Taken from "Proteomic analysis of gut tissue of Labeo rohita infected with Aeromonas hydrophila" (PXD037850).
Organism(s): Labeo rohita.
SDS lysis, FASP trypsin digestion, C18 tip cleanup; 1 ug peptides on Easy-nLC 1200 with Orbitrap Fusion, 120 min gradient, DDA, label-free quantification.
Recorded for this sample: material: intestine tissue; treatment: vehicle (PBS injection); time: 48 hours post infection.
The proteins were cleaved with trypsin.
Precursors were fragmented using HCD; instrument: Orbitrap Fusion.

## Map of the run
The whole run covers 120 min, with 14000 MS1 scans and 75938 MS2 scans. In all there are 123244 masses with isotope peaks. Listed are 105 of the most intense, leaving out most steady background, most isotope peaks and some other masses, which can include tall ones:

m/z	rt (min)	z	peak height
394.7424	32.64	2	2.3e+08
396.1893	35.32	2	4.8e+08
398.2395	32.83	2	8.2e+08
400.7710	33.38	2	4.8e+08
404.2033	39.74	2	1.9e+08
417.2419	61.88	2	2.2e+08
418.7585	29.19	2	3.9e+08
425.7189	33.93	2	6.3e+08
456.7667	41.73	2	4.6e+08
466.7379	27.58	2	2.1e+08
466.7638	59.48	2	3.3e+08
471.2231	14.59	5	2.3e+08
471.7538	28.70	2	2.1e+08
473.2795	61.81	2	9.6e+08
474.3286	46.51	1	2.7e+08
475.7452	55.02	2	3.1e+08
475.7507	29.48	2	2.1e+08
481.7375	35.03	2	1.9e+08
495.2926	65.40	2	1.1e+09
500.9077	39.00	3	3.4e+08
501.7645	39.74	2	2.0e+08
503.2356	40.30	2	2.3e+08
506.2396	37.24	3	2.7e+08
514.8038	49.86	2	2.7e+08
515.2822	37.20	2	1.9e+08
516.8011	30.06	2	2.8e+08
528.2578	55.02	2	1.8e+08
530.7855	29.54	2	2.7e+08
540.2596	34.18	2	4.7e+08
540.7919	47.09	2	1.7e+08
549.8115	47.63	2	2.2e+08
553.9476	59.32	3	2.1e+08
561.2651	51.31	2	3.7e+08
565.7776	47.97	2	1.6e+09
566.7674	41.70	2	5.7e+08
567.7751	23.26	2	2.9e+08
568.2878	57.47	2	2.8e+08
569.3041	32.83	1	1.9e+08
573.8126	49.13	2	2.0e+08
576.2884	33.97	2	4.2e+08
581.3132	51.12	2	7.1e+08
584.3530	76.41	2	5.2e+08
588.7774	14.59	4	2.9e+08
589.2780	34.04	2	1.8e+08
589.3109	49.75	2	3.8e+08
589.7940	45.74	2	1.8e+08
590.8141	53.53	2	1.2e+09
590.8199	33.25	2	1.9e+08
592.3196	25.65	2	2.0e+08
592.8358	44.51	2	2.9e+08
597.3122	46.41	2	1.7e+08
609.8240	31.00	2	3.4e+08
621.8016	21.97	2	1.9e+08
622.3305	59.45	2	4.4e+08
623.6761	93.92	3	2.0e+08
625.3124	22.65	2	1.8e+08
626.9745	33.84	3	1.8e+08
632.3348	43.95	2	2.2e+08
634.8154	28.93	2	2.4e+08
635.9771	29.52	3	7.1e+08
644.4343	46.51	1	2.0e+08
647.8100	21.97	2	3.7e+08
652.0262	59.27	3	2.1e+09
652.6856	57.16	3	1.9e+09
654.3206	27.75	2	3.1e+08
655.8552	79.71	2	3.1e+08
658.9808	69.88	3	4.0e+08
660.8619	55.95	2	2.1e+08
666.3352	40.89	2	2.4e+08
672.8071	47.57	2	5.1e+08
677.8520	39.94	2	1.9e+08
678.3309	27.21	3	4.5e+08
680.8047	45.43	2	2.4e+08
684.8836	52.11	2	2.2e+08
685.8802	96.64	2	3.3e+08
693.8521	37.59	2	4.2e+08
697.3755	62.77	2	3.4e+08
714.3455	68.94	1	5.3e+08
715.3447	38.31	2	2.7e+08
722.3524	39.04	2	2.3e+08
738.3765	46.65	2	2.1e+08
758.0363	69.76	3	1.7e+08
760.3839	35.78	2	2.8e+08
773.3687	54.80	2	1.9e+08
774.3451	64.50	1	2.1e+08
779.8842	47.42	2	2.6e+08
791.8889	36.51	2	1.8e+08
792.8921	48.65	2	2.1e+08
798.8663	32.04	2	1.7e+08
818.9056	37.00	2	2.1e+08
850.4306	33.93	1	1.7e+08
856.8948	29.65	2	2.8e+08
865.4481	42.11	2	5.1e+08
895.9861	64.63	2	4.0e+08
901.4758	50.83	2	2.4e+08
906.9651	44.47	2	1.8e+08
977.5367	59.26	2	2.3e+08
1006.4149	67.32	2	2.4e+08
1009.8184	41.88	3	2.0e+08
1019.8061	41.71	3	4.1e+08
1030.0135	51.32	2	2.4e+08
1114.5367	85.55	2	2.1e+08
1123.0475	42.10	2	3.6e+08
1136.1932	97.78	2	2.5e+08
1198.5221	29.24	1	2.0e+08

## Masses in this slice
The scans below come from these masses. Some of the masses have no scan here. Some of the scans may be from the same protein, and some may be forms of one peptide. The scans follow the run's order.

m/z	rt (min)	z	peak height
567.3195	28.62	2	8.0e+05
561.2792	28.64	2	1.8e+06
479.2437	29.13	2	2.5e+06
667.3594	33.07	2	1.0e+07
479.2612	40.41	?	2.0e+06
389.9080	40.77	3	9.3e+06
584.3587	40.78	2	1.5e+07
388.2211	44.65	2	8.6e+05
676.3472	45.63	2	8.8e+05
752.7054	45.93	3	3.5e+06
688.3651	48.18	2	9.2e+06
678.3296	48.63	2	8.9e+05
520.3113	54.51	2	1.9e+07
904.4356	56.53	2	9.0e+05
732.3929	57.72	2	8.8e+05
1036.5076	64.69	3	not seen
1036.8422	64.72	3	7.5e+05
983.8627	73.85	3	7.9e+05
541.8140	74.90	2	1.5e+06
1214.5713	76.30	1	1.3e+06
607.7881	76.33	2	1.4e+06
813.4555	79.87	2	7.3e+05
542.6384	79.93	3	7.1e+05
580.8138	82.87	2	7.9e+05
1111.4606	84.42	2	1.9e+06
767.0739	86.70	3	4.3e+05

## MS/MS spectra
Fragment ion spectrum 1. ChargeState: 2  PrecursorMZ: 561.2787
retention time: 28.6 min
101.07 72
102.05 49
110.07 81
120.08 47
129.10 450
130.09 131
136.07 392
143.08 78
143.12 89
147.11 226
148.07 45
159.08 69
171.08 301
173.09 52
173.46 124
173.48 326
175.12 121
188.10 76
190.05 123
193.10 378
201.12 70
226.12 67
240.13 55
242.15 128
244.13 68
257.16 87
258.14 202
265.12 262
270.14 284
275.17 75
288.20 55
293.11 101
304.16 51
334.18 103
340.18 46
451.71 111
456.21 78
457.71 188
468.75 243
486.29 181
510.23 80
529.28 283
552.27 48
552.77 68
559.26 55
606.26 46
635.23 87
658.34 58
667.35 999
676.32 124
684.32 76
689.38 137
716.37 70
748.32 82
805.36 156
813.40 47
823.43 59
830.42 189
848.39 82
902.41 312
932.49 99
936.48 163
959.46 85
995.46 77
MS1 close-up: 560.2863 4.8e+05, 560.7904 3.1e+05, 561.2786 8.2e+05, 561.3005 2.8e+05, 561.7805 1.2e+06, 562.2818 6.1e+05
Candidate sequences:
1. [Acetyl]-M[Oxidation]DKSDLVQK	90%
Explained peaks: 101.07: imm(Q), 129.10: y1-H2O, 130.09: y1-NH3, 147.11: y1, 190.05: b1, 257.16: y2-H2O, 258.14: y2-NH3, 275.17: y2, 456.21: b4-CH4SO, 529.28: parent-CH4SO^2+, 552.27: parent-H2O^2+, 552.77: parent-NH3^2+, 635.23: b5, 684.32: b6-CH4SO, 689.38: y6, 748.32: b6, 932.49: y8

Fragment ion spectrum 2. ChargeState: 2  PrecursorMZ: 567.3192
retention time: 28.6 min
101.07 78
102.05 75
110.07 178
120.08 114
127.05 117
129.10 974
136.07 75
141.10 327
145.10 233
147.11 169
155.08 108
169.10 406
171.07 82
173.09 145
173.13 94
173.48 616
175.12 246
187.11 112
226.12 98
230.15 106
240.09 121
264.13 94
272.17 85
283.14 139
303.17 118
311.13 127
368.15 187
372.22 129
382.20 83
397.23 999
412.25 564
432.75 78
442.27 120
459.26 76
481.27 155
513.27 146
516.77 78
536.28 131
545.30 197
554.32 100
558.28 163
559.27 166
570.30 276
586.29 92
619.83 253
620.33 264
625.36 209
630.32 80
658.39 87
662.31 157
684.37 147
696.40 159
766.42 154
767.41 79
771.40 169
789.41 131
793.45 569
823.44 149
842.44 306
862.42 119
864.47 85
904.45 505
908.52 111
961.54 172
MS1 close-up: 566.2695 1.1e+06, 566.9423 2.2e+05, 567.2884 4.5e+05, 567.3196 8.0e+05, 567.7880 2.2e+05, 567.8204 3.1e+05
Candidate sequences:
1. TAPAPAAAAPPAK	99%
Explained peaks: 129.10: y1-H2O, 145.10: a2, 147.11: y1, 155.08: b2-H2O, 173.09: b2, 382.20: internal PAAAA, 397.23: y9^2+, 412.25: y4, 432.75: y10^2+, 481.27: y11^2+, 554.32: y6, 625.36: y7, 696.40: y8, 793.45: y9, 961.54: y11

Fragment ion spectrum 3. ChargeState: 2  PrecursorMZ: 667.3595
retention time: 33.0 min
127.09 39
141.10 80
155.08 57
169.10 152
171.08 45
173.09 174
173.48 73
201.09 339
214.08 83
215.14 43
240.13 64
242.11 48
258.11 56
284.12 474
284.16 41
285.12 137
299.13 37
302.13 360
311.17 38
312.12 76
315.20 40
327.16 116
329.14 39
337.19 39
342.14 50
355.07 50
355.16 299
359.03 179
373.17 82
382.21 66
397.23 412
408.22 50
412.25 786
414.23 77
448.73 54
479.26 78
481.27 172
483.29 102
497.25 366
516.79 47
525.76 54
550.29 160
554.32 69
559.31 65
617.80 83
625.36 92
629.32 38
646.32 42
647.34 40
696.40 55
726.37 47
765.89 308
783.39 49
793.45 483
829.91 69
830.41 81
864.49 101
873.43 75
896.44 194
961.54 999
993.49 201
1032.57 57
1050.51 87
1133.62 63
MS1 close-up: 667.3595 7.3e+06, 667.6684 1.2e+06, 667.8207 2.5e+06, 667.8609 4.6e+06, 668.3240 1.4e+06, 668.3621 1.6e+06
Against scan 2, this peptide measures about 200.08 Da heavier. Recurring here: that scan's y4, y6, y7, y8, y9, y9^2+, y11 and y11^2+. Moved by the same mass: that scan's b2 to 373.17 (b4 here).
Candidate sequences:
1. AETAPAPAAAAPPAK	99%
Explained peaks: 141.10: internal AP-CO, 169.10: internal AP, 173.09: a2, 201.09: b2, 240.13: internal APA, 284.12: b3-H2O, 302.13: b3, 311.17: internal APAA, 315.20: y3, 337.19: internal APAP, 355.16: b4-H2O, 373.17: b4, 382.21: internal PAAAA, 397.23: y9^2+, 408.22: internal PAPAA, 412.25: y4, 479.26: internal PAPAAA, 481.27: y11^2+, 483.29: y5, 516.79: y12^2+, 554.32: y6, 625.36: y7, 696.40: y8, 793.45: y9, 864.49: y10, 961.54: y11, 1032.57: y12, 1133.62: y13

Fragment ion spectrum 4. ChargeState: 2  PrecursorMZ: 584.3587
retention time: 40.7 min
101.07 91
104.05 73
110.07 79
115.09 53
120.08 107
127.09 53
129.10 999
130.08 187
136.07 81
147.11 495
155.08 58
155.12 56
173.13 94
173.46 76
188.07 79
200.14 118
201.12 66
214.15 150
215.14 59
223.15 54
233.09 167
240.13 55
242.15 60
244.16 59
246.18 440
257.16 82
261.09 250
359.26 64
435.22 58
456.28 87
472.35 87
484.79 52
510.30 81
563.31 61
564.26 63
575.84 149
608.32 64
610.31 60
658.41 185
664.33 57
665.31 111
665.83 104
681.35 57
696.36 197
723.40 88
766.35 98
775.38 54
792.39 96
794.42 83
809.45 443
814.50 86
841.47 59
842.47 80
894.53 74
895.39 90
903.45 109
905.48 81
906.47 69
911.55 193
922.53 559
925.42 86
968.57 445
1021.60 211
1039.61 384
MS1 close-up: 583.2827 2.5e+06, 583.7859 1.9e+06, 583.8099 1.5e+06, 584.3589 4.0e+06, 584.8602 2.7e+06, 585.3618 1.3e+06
Candidate sequences:
1. KAGPGVGELIVK	99%
Explained peaks: 127.09: internal GP-CO, 129.10: y1-H2O, 130.08: y1-NH3, 147.11: y1, 155.08: internal GP, 200.14: b2, 240.13: b3-NH3, 246.18: y2, 257.16: b3, 359.26: y3, 456.28: y9^2+, 472.35: y4, 484.79: y10^2+, 510.30: b6, 575.84: parent-NH3^2+, 658.41: y6, 696.36: b8, 809.45: b9, 814.50: y8, 894.53: y9-NH3, 911.55: y9, 922.53: b10, 968.57: y10, 1021.60: b11, 1039.61: y11

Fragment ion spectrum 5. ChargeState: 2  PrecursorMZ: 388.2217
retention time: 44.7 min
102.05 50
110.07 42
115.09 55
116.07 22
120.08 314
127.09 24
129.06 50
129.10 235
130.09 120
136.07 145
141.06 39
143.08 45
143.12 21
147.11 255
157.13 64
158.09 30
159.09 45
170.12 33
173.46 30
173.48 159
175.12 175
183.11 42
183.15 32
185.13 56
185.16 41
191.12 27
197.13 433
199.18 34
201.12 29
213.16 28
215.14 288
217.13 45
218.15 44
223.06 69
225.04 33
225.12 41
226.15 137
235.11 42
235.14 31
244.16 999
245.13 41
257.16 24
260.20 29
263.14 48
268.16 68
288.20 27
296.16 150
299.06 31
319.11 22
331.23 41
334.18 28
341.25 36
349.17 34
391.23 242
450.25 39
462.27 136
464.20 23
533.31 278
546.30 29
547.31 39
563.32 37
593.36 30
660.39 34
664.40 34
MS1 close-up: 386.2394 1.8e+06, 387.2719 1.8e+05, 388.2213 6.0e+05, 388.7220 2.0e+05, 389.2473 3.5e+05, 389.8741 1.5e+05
Candidate sequences:
1. ELAAFPK	98%
Explained peaks: 102.05: a1, 115.09: internal AA-CO, 120.08: imm(F), 129.10: y1-H2O, 130.09: y1-NH3, 143.08: internal AA, 147.11: y1, 157.13: internal LA-CO, 185.13: internal LA, 215.14: a2, 217.13: internal FP-CO, 225.12: b2-H2O, 226.15: y2-H2O, 244.16: y2, 245.13: internal FP, 296.16: b3-H2O, 391.23: y3, 462.27: y4, 533.31: y5

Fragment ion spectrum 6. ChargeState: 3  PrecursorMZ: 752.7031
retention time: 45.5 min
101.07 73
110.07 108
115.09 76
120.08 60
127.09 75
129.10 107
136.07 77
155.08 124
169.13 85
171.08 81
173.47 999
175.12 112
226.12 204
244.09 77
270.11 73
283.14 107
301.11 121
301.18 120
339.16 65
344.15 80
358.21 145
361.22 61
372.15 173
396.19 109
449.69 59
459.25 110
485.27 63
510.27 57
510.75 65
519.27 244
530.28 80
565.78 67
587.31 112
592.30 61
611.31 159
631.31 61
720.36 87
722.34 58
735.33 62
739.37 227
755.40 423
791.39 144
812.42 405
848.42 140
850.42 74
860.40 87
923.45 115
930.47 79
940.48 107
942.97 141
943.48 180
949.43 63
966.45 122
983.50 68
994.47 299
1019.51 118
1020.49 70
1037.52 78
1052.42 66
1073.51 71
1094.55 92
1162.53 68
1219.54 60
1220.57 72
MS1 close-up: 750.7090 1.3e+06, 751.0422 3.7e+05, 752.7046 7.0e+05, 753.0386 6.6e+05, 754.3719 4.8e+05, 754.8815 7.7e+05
Candidate sequences: no reliable match

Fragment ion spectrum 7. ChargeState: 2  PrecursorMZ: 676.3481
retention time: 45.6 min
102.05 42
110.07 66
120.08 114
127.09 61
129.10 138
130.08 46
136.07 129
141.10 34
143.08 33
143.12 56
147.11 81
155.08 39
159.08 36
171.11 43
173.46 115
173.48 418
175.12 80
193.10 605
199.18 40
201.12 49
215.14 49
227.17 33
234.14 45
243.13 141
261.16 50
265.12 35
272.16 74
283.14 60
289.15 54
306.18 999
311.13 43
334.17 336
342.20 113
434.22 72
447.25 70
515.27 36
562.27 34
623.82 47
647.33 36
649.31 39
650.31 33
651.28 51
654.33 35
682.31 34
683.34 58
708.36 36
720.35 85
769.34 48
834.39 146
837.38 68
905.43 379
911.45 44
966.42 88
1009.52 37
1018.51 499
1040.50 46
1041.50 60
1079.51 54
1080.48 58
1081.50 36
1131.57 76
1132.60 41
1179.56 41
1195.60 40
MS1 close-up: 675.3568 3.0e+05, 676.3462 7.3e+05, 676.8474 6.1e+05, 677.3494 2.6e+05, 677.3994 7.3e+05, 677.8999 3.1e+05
Candidate sequences:
1. [Carbamidomethyl]-YLIANASQAESK	70%
Explained peaks: 102.05: imm(E), 129.10: y1-H2O, 130.08: y1-NH3, 136.07: imm(Y), 147.11: y1, 159.08: internal AS, 193.10: a1, 199.18: internal LI-CO, 227.17: internal LI, 234.14: y2, 306.18: a2, 334.17: b2, 434.22: y4, 447.25: b3, 649.31: y6, 720.35: y7, 834.39: y8, 905.43: y9, 1018.51: y10

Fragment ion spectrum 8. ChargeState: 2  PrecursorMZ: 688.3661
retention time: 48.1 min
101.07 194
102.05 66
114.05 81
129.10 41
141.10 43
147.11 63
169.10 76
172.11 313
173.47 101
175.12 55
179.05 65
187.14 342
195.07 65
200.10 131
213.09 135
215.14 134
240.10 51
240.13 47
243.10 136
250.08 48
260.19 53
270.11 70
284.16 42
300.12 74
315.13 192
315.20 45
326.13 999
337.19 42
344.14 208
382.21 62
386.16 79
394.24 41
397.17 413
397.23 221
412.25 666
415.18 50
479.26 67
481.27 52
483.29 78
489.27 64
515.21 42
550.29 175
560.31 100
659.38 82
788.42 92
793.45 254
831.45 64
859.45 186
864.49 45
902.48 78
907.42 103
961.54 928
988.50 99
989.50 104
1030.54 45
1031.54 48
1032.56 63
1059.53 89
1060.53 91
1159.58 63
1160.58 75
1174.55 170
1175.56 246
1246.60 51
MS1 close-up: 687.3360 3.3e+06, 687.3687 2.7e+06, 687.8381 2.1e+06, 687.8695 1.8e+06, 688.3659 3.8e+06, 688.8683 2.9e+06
Compared with scan 3, the neutral mass is about 42.01 Da heavier. Recurring here: that scan's y3, y4, y5, y9, y9^2+, y10, y11 and y11^2+. Shifted by that mass: that scan's b2 to 243.10, b3 to 344.14, b4 to 415.18.
Candidate sequences:
1. [Acetyl]-AETAPAPAAAAPPAK	99%
Explained peaks: 102.05: imm(E), 114.05: b1, 129.10: y1-H2O, 141.10: internal AP-CO, 147.11: y1, 169.10: internal AP, 240.13: internal APA, 243.10: b2, 315.20: y3, 326.13: b3-H2O, 337.19: internal APAP, 344.14: b3, 382.21: internal PAAAA, 394.24: y4-H2O, 397.17: b4-H2O, 397.23: y9^2+, 412.25: y4, 415.18: b4, 479.26: internal PAPAAA, 481.27: y11^2+, 483.29: y5, 793.45: y9, 864.49: y10, 961.54: y11

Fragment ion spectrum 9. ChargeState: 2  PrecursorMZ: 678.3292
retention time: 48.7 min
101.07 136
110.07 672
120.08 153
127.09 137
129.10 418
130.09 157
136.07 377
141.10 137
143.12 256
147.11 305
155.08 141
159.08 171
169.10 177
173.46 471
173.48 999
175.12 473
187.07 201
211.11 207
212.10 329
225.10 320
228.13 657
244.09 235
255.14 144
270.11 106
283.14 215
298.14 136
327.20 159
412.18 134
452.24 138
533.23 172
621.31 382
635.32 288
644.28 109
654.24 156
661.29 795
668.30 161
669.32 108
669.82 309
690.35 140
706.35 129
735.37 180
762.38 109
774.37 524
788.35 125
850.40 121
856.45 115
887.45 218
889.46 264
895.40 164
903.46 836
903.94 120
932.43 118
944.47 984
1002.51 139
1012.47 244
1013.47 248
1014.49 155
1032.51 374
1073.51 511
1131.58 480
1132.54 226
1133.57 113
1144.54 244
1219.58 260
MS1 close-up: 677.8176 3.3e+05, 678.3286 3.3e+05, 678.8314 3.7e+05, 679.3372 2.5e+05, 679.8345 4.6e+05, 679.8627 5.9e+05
Candidate sequences:
1. GGPAEGLLQENDR	99%
Explained peaks: 101.07: imm(Q), 175.12: y1, 212.10: b3, 255.14: a4, 283.14: b4, 298.14: internal PAE, 412.18: b5, 533.23: y4, 621.31: y11^2+, 661.29: y5, 669.32: parent-H2O^2+, 669.82: parent-NH3^2+, 774.37: y6, 887.45: y7, 944.47: y8, 1073.51: y9, 1144.54: y10

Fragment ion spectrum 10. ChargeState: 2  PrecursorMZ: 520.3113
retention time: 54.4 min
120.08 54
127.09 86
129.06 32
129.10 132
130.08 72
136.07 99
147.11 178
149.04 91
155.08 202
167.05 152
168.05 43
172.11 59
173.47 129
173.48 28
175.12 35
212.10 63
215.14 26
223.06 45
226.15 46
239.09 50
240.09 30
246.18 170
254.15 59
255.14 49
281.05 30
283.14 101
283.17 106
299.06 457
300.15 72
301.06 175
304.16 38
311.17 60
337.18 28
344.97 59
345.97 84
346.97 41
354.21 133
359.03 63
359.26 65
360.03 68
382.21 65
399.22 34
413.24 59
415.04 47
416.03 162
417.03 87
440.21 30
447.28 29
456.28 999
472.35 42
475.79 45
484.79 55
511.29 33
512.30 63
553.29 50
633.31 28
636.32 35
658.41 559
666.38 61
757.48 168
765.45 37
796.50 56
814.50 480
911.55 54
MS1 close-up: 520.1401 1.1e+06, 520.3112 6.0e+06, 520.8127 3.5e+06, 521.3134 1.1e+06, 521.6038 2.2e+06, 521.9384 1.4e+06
Against scan 4, this peptide measures about 128.09 Da lighter. The peaks in common include scan 4's y2, y3, y4, y6, y8, y9, y9^2+ and y10^2+. Moved by the same mass: scan 4's b3 to 129.06 (b2 here), b6 to 382.21 (b5 here).
Candidate sequences:
1. AGPGVGELIVK	99%
Explained peaks: 127.09: internal GP-CO, 129.06: b2, 129.10: y1-H2O, 130.08: y1-NH3, 147.11: y1, 155.08: internal GP, 212.10: internal GPG, 246.18: y2, 254.15: internal PGV, 255.14: a4, 283.14: b4, 300.15: internal GEL, 311.17: internal GPGV, 354.21: a5, 359.26: y3, 382.21: b5, 399.22: internal VGEL, 413.24: internal GELI, 440.21: internal PGVGE, 447.28: y9-H2O^2+, 456.28: y9^2+, 472.35: y4, 475.79: y10-H2O^2+, 484.79: y10^2+, 553.29: internal PGVGEL, 658.41: y6, 757.48: y7, 814.50: y8, 911.55: y9

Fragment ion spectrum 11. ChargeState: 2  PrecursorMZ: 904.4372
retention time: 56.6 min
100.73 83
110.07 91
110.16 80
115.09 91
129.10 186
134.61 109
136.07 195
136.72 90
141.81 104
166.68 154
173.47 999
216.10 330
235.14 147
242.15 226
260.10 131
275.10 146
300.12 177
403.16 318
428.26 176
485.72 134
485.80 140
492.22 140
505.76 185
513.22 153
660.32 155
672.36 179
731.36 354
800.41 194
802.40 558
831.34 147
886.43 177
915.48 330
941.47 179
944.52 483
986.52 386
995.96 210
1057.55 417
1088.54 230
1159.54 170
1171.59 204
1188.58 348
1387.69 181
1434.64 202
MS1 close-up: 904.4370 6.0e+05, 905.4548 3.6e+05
Candidate sequences:
1. EYQAQMAALAAQEQQK	90%
Explained peaks: 129.10: y1-H2O, 136.07: imm(Y), 275.10: b2-H2O, 403.16: b3-H2O, 660.32: y5, 731.36: y6, 802.40: y7, 915.48: y8, 986.52: y9, 1057.55: y10, 1171.59: y11-NH3, 1188.58: y11, 1387.69: y13

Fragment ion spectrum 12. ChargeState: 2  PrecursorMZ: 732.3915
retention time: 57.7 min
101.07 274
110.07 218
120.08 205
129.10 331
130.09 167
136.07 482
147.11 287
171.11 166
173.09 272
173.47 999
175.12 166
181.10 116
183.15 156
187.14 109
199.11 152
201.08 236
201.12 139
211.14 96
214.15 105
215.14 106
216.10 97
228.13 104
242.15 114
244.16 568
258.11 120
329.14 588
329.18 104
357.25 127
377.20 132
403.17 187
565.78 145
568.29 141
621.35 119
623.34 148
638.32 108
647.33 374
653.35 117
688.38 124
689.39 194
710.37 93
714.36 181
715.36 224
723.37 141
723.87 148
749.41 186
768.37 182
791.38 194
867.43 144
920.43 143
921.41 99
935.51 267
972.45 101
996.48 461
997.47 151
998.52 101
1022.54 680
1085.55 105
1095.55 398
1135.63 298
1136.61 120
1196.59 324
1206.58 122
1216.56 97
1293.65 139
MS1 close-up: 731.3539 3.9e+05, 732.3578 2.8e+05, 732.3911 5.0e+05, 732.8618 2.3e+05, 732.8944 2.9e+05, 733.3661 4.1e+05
Candidate sequences:
1. AEQLSSVQYTLPK	99%
Explained peaks: 101.07: imm(Q), 129.10: y1-H2O, 130.09: y1-NH3, 136.07: imm(Y), 147.11: y1, 173.09: a2, 201.08: b2, 244.16: y2, 329.14: b3, 357.25: y3, 621.35: y5, 623.34: y11-H2O^2+, 715.36: b7, 723.37: parent-H2O^2+, 723.87: parent-NH3^2+, 749.41: y6, 935.51: y8, 1022.54: y9, 1135.63: y10
Probable co-eluting peptide: GNPTVEVDLYTEK, 2+, precursor 732.86. Ions: 377.20: y3, 653.35: y5, 768.37: y6, 996.48: y8, 1095.55: y9, 1196.59: y10, 1293.65: y11

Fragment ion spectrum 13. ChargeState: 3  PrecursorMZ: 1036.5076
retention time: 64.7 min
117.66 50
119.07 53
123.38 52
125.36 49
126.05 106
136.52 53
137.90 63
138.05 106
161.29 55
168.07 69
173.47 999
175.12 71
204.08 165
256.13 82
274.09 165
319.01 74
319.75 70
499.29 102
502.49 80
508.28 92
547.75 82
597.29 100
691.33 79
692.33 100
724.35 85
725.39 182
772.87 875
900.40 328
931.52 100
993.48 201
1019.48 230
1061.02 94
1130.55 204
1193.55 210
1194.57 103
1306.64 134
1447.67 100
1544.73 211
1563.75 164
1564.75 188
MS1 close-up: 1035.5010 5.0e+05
Candidate sequences:
1. SSEPVREDPPVIQEPPGYGGYQPEPLNR	90%
Explained peaks: 175.12: y1, 499.29: y4, 547.75: b10^2+, 597.29: b11^2+, 724.35: y13^2+, 725.39: y6, 772.87: y14^2+, 900.40: b8, 1130.55: y10, 1193.55: b11, 1306.64: b12, 1447.67: y13, 1544.73: y14, 1563.75: b14, 1564.75: b14 iso1

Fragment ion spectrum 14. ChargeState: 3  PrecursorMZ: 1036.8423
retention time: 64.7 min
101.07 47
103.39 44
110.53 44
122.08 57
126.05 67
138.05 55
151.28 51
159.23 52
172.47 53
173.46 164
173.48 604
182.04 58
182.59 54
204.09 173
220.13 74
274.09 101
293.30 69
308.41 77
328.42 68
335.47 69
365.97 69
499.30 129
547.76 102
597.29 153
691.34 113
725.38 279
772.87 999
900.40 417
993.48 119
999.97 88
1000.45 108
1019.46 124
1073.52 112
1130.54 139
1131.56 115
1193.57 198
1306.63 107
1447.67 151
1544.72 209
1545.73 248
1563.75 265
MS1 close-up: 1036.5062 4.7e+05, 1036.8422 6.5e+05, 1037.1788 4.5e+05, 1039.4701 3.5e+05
Candidate sequences:
1. SSEPVREDPPVIQEPPGYGGYQPEPLNR via the M+1 peak	90%
Explained peaks: 101.07: imm(Q), 499.30: y4, 547.76: b10^2+, 597.29: b11^2+, 725.38: y6, 772.87: y14^2+, 900.40: b8, 1073.52: y9, 1130.54: y10, 1193.57: b11, 1447.67: y13, 1544.72: y14, 1545.73: b14-H2O, 1563.75: b14

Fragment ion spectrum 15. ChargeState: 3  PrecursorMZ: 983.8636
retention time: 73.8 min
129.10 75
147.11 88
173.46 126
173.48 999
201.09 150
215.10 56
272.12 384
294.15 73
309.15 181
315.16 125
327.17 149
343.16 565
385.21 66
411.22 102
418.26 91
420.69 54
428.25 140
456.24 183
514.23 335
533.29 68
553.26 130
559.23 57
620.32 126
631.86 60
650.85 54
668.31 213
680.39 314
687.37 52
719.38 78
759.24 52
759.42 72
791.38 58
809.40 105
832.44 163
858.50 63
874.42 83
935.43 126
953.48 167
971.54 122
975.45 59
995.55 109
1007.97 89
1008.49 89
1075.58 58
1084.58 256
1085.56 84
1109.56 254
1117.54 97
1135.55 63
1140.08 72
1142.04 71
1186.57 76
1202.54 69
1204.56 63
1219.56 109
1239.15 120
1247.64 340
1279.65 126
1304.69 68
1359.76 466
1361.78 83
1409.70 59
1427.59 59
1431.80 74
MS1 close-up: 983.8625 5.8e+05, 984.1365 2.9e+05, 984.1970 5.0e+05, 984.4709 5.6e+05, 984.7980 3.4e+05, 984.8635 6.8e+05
Candidate sequences:
1. AEAALPTQPEPLAETAPPAVHVNVGALSAK	90%
Explained peaks: 129.10: y1-H2O, 147.11: y1, 201.09: b2, 272.12: b3, 309.15: internal PTQ-H2O, 315.16: a4, 327.17: internal PTQ, 343.16: b4, 385.21: internal EAAL, 418.26: y4, 428.25: a5, 456.24: b5, 553.26: internal PTQPE, 631.86: y13^2+, 680.39: y14^2+, 858.50: y9, 971.54: y20^2+, 995.55: y10, 1008.49: b10, 1075.58: y22-H2O^2+, 1084.58: y22^2+, 1239.15: y25-NH3^2+, 1359.76: y14

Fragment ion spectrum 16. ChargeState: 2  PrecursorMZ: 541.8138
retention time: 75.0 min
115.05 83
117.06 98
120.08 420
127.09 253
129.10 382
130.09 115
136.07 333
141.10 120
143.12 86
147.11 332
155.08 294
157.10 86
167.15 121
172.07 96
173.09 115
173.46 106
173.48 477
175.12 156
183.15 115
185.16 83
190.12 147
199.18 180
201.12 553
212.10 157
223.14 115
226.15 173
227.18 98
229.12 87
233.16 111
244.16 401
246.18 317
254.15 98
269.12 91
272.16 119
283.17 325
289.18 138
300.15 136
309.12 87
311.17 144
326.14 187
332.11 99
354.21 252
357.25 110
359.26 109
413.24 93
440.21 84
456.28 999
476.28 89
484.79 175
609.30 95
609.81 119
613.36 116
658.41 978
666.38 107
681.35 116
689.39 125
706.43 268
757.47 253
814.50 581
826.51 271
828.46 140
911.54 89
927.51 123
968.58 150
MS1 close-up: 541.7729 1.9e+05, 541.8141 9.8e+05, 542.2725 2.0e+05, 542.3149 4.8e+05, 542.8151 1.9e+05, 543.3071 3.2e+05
Relative to scan 10, this peptide measures about 43.01 Da heavier. The peaks in common include scan 10's y2, y3, y6, y7, y8, y9, y9^2+ and y10^2+. Moved by the same mass: that scan's b2 to 172.07, b4 to 326.14.
Candidate sequences:
1. [Carbamyl]-AGPGVGELIVK	90%
Explained peaks: 115.05: b1, 129.10: y1-H2O, 130.09: y1-NH3, 147.11: y1, 172.07: b2, 212.10: internal GPG, 246.18: y2, 254.15: internal PGV, 269.12: b3, 300.15: internal GEL, 311.17: internal GPGV, 326.14: b4, 359.26: y3, 413.24: internal GELI, 440.21: internal PGVGE, 456.28: y9^2+, 484.79: y10^2+, 658.41: y6, 757.47: y7, 814.50: y8, 911.54: y9, 968.58: y10

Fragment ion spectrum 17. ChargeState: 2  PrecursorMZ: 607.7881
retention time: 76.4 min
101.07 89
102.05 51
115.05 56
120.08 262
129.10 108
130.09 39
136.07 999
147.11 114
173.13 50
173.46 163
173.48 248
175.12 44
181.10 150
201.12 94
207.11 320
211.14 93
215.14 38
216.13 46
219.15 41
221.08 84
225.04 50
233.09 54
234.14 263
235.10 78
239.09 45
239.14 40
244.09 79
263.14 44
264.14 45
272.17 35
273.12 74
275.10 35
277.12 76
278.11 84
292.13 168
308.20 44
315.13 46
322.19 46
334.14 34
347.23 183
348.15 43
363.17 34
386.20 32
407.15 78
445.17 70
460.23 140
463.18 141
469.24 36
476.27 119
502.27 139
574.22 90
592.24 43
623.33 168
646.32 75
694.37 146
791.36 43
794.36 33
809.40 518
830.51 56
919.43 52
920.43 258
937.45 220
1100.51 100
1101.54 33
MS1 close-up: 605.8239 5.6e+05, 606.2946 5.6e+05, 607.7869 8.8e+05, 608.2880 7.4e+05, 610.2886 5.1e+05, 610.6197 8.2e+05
Candidate sequences:
1. [Carbamyl]-AYQDAFEISK	85%
Explained peaks: 101.07: imm(Q), 102.05: imm(E), 115.05: b1, 120.08: imm(F), 129.10: y1-H2O, 130.09: y1-NH3, 136.07: imm(Y), 147.11: y1, 173.13: internal IS-CO, 201.12: internal IS, 216.13: y2-H2O, 234.14: y2, 244.09: internal QD, 277.12: internal FE, 278.11: b2, 292.13: internal YQ, 315.13: internal QDA, 347.23: y3, 348.15: internal AFE, 407.15: internal YQD, 460.23: y8-H2O^2+, 463.18: internal DAFE, 476.27: y4, 574.22: b5-H2O, 592.24: b5, 623.33: y5, 694.37: y6, 809.40: y7, 920.43: y8-NH3, 937.45: y8, 1100.51: y9

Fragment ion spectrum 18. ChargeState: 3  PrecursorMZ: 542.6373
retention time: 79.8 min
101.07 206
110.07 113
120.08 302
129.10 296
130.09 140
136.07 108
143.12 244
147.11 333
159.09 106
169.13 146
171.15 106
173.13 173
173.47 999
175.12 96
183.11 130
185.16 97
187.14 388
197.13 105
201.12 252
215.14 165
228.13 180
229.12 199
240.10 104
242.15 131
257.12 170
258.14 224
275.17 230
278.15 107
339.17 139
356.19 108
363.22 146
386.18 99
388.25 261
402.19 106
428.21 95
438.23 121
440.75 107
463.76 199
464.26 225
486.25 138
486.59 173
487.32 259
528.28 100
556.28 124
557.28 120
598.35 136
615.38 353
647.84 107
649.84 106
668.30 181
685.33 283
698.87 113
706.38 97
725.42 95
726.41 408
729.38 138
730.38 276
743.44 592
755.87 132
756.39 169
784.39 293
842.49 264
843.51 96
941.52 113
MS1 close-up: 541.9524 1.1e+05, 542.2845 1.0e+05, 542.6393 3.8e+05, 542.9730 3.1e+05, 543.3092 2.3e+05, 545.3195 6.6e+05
Candidate sequences:
1. WAQGLEVVQQVIQK	99%
Explained peaks: 101.07: imm(Q), 129.10: y1-H2O, 130.09: y1-NH3, 147.11: y1, 159.09: imm(W), 257.12: internal AQG, 258.14: y2-NH3, 275.17: y2, 356.19: internal VQQ, 386.18: b3, 388.25: y3, 428.21: internal QGLE, 487.32: y4, 556.28: b5, 598.35: y5-NH3, 615.38: y5, 668.30: b6-NH3, 685.33: b6, 726.41: y6-NH3, 743.44: y6, 784.39: b7

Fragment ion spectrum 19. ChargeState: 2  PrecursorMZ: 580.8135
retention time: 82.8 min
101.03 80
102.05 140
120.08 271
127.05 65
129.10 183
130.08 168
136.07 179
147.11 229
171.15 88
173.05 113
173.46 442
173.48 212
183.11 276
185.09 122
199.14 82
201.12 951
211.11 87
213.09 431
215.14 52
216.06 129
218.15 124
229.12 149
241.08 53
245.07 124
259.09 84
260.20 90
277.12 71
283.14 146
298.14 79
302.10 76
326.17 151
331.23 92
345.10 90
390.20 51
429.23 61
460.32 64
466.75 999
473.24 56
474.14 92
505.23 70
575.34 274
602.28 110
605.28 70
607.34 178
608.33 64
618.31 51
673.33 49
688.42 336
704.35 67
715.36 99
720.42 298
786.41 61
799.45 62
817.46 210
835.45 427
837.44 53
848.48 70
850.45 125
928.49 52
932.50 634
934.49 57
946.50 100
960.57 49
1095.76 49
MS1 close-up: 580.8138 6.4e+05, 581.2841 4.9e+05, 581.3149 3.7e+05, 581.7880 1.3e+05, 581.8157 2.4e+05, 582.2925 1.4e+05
Candidate sequences:
1. EVPDLFELAK	99%
Explained peaks: 102.05: a1, 120.08: imm(F), 129.10: y1-H2O, 130.08: y1-NH3, 147.11: y1, 185.09: internal PD-CO, 201.12: a2, 211.11: b2-H2O, 213.09: internal PD, 218.15: y2, 229.12: b2, 277.12: internal FE, 326.17: b3, 331.23: y3, 390.20: internal LFE, 466.75: y8^2+, 473.24: internal PDLF, 505.23: internal DLFE, 602.28: internal PDLFE, 607.34: y5, 715.36: internal PDLFEL, 720.42: y6, 835.45: y7, 932.50: y8

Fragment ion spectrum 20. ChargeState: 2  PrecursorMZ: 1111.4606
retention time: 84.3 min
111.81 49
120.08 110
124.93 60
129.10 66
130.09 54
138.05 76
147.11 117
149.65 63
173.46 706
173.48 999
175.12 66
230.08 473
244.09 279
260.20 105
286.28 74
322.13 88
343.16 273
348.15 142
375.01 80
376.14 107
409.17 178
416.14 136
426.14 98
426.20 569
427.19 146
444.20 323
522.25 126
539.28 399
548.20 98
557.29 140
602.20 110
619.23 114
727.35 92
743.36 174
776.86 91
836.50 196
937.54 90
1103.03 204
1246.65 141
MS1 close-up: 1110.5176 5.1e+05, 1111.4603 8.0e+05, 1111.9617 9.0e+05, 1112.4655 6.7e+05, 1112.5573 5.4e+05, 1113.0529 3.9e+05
Candidate sequences:
1. DNLTLWTSENQGDEAGDNEN	90%
Explained peaks: 230.08: b2, 244.09: y2-H2O, 343.16: b3, 376.14: y3, 416.14: internal GDNE, 426.20: b4-H2O, 444.20: b4, 539.28: b5-H2O, 548.20: y5, 557.29: b5, 602.20: y6-NH3, 619.23: y6, 743.36: b6

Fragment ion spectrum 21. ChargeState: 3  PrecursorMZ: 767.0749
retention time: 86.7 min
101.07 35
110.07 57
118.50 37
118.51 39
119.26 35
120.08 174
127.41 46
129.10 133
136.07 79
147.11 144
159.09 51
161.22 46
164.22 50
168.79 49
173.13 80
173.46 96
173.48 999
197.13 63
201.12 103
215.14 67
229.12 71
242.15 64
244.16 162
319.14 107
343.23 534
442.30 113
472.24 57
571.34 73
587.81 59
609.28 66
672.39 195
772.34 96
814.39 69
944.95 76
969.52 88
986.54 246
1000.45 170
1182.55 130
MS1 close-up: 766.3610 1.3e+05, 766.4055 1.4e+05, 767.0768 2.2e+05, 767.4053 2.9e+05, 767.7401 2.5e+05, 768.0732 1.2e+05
Candidate sequences:
1. DKIDGNELDLSLSNLTEVPVK	90%
Explained peaks: 129.10: y1-H2O, 147.11: y1, 343.23: y3, 442.30: y4, 472.24: b4, 571.34: y5, 672.39: y6, 772.34: b7, 969.52: y9-NH3, 986.54: y9, 1000.45: b9, 1182.55: b11-H2O

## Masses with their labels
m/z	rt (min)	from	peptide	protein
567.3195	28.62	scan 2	TAPAPAAAAPPAK	Histone H1 (A0A498N6P7)
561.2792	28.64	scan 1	[Acetyl]-M[Oxidation]DKSDLVQK	14-3-3 beta alpha-A (A0A498NAG5)
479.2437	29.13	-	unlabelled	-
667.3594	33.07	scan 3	AETAPAPAAAAPPAK	Histone H1 (A0A498N6P7)
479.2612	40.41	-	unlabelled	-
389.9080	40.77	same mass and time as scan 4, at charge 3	KAGPGVGELIVK	Histone H1 (A0A498N6P7)
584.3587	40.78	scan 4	KAGPGVGELIVK	Histone H1 (A0A498N6P7)
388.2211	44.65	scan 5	ELAAFPK	Leucine-rich repeat-containing protein 59 (A0ABQ8M829)
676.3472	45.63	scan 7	[Carbamidomethyl]-YLIANASQAESK (uncertain)	14-3-3 beta alpha-A (A0A498NAG5), if the peptide is right
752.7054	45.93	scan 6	unlabelled	-
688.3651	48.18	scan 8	[Acetyl]-AETAPAPAAAAPPAK	Histone H1 (A0A498N6P7)
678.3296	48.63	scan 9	GGPAEGLLQENDR	Tight junction ZO-1-like isoform X2 (A0A498M9J9)
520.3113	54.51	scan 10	AGPGVGELIVK	Histone H1 (A0A498N6P7)
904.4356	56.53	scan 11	EYQAQMAALAAQEQQK	Leucine-rich repeat-containing protein 59 (A0ABQ8M829)
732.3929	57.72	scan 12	AEQLSSVQYTLPK	Tight junction ZO-1-like isoform X2 (A0A498M9J9)
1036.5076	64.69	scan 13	SSEPVREDPPVIQEPPGYGGYQPEPLNR	Tight junction ZO-1-like isoform X2 (A0A498M9J9)
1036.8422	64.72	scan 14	SSEPVREDPPVIQEPPGYGGYQPEPLNR via the M+1 peak	Tight junction ZO-1-like isoform X2 (A0A498M9J9)
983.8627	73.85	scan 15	AEAALPTQPEPLAETAPPAVHVNVGALSAK	Tight junction ZO-1-like isoform X2 (A0A498M9J9)
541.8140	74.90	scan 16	[Carbamyl]-AGPGVGELIVK	Histone H1 (A0A498N6P7)
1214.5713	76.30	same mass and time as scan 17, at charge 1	[Carbamyl]-AYQDAFEISK	14-3-3 beta alpha-A (A0A498NAG5)
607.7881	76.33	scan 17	[Carbamyl]-AYQDAFEISK	14-3-3 beta alpha-A (A0A498NAG5)
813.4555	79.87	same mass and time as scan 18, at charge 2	WAQGLEVVQQVIQK	Leucine-rich repeat-containing protein 59 (A0ABQ8M829)
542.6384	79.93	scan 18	WAQGLEVVQQVIQK	Leucine-rich repeat-containing protein 59 (A0ABQ8M829)
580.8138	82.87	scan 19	EVPDLFELAK	Tight junction ZO-1-like isoform X2 (A0A498M9J9)
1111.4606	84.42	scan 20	DNLTLWTSENQGDEAGDNEN	14-3-3 beta alpha-A (A0A498NAG5)
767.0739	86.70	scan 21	DKIDGNELDLSLSNLTEVPVK	Leucine-rich repeat-containing protein 59 (A0ABQ8M829)

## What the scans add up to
- Scans 1, 17 and 20: 3 peptides of 14-3-3 beta alpha-A (ROHU_019000, A0A498NAG5). These scans cover residues 1-9, 148-157 and 242-261 of its 261 residues. Scan 7 may belong here too.
- Scans 2, 3, 4, 8, 10 and 16: 4 peptides of Histone H1 (ROHU_018001, A0A498N6P7). These scans cover residues 2-16 and 28-39 of its 207 residues.
- Scans 5, 11, 18 and 21: 4 peptides of Leucine-rich repeat-containing protein 59 (H4Q32_016410, A0ABQ8M829). These scans cover residues 11-38, 194-209 and 289-302 of its 308 residues.
- Scans 9, 12, 13, 14, 15 and 19: 5 peptides of Tight junction ZO-1-like isoform X2 (ROHU_027680, A0A498M9J9). These scans cover residues 95-107, 617-629, 701-710, 914-941 and 956-985 of its 1611 residues.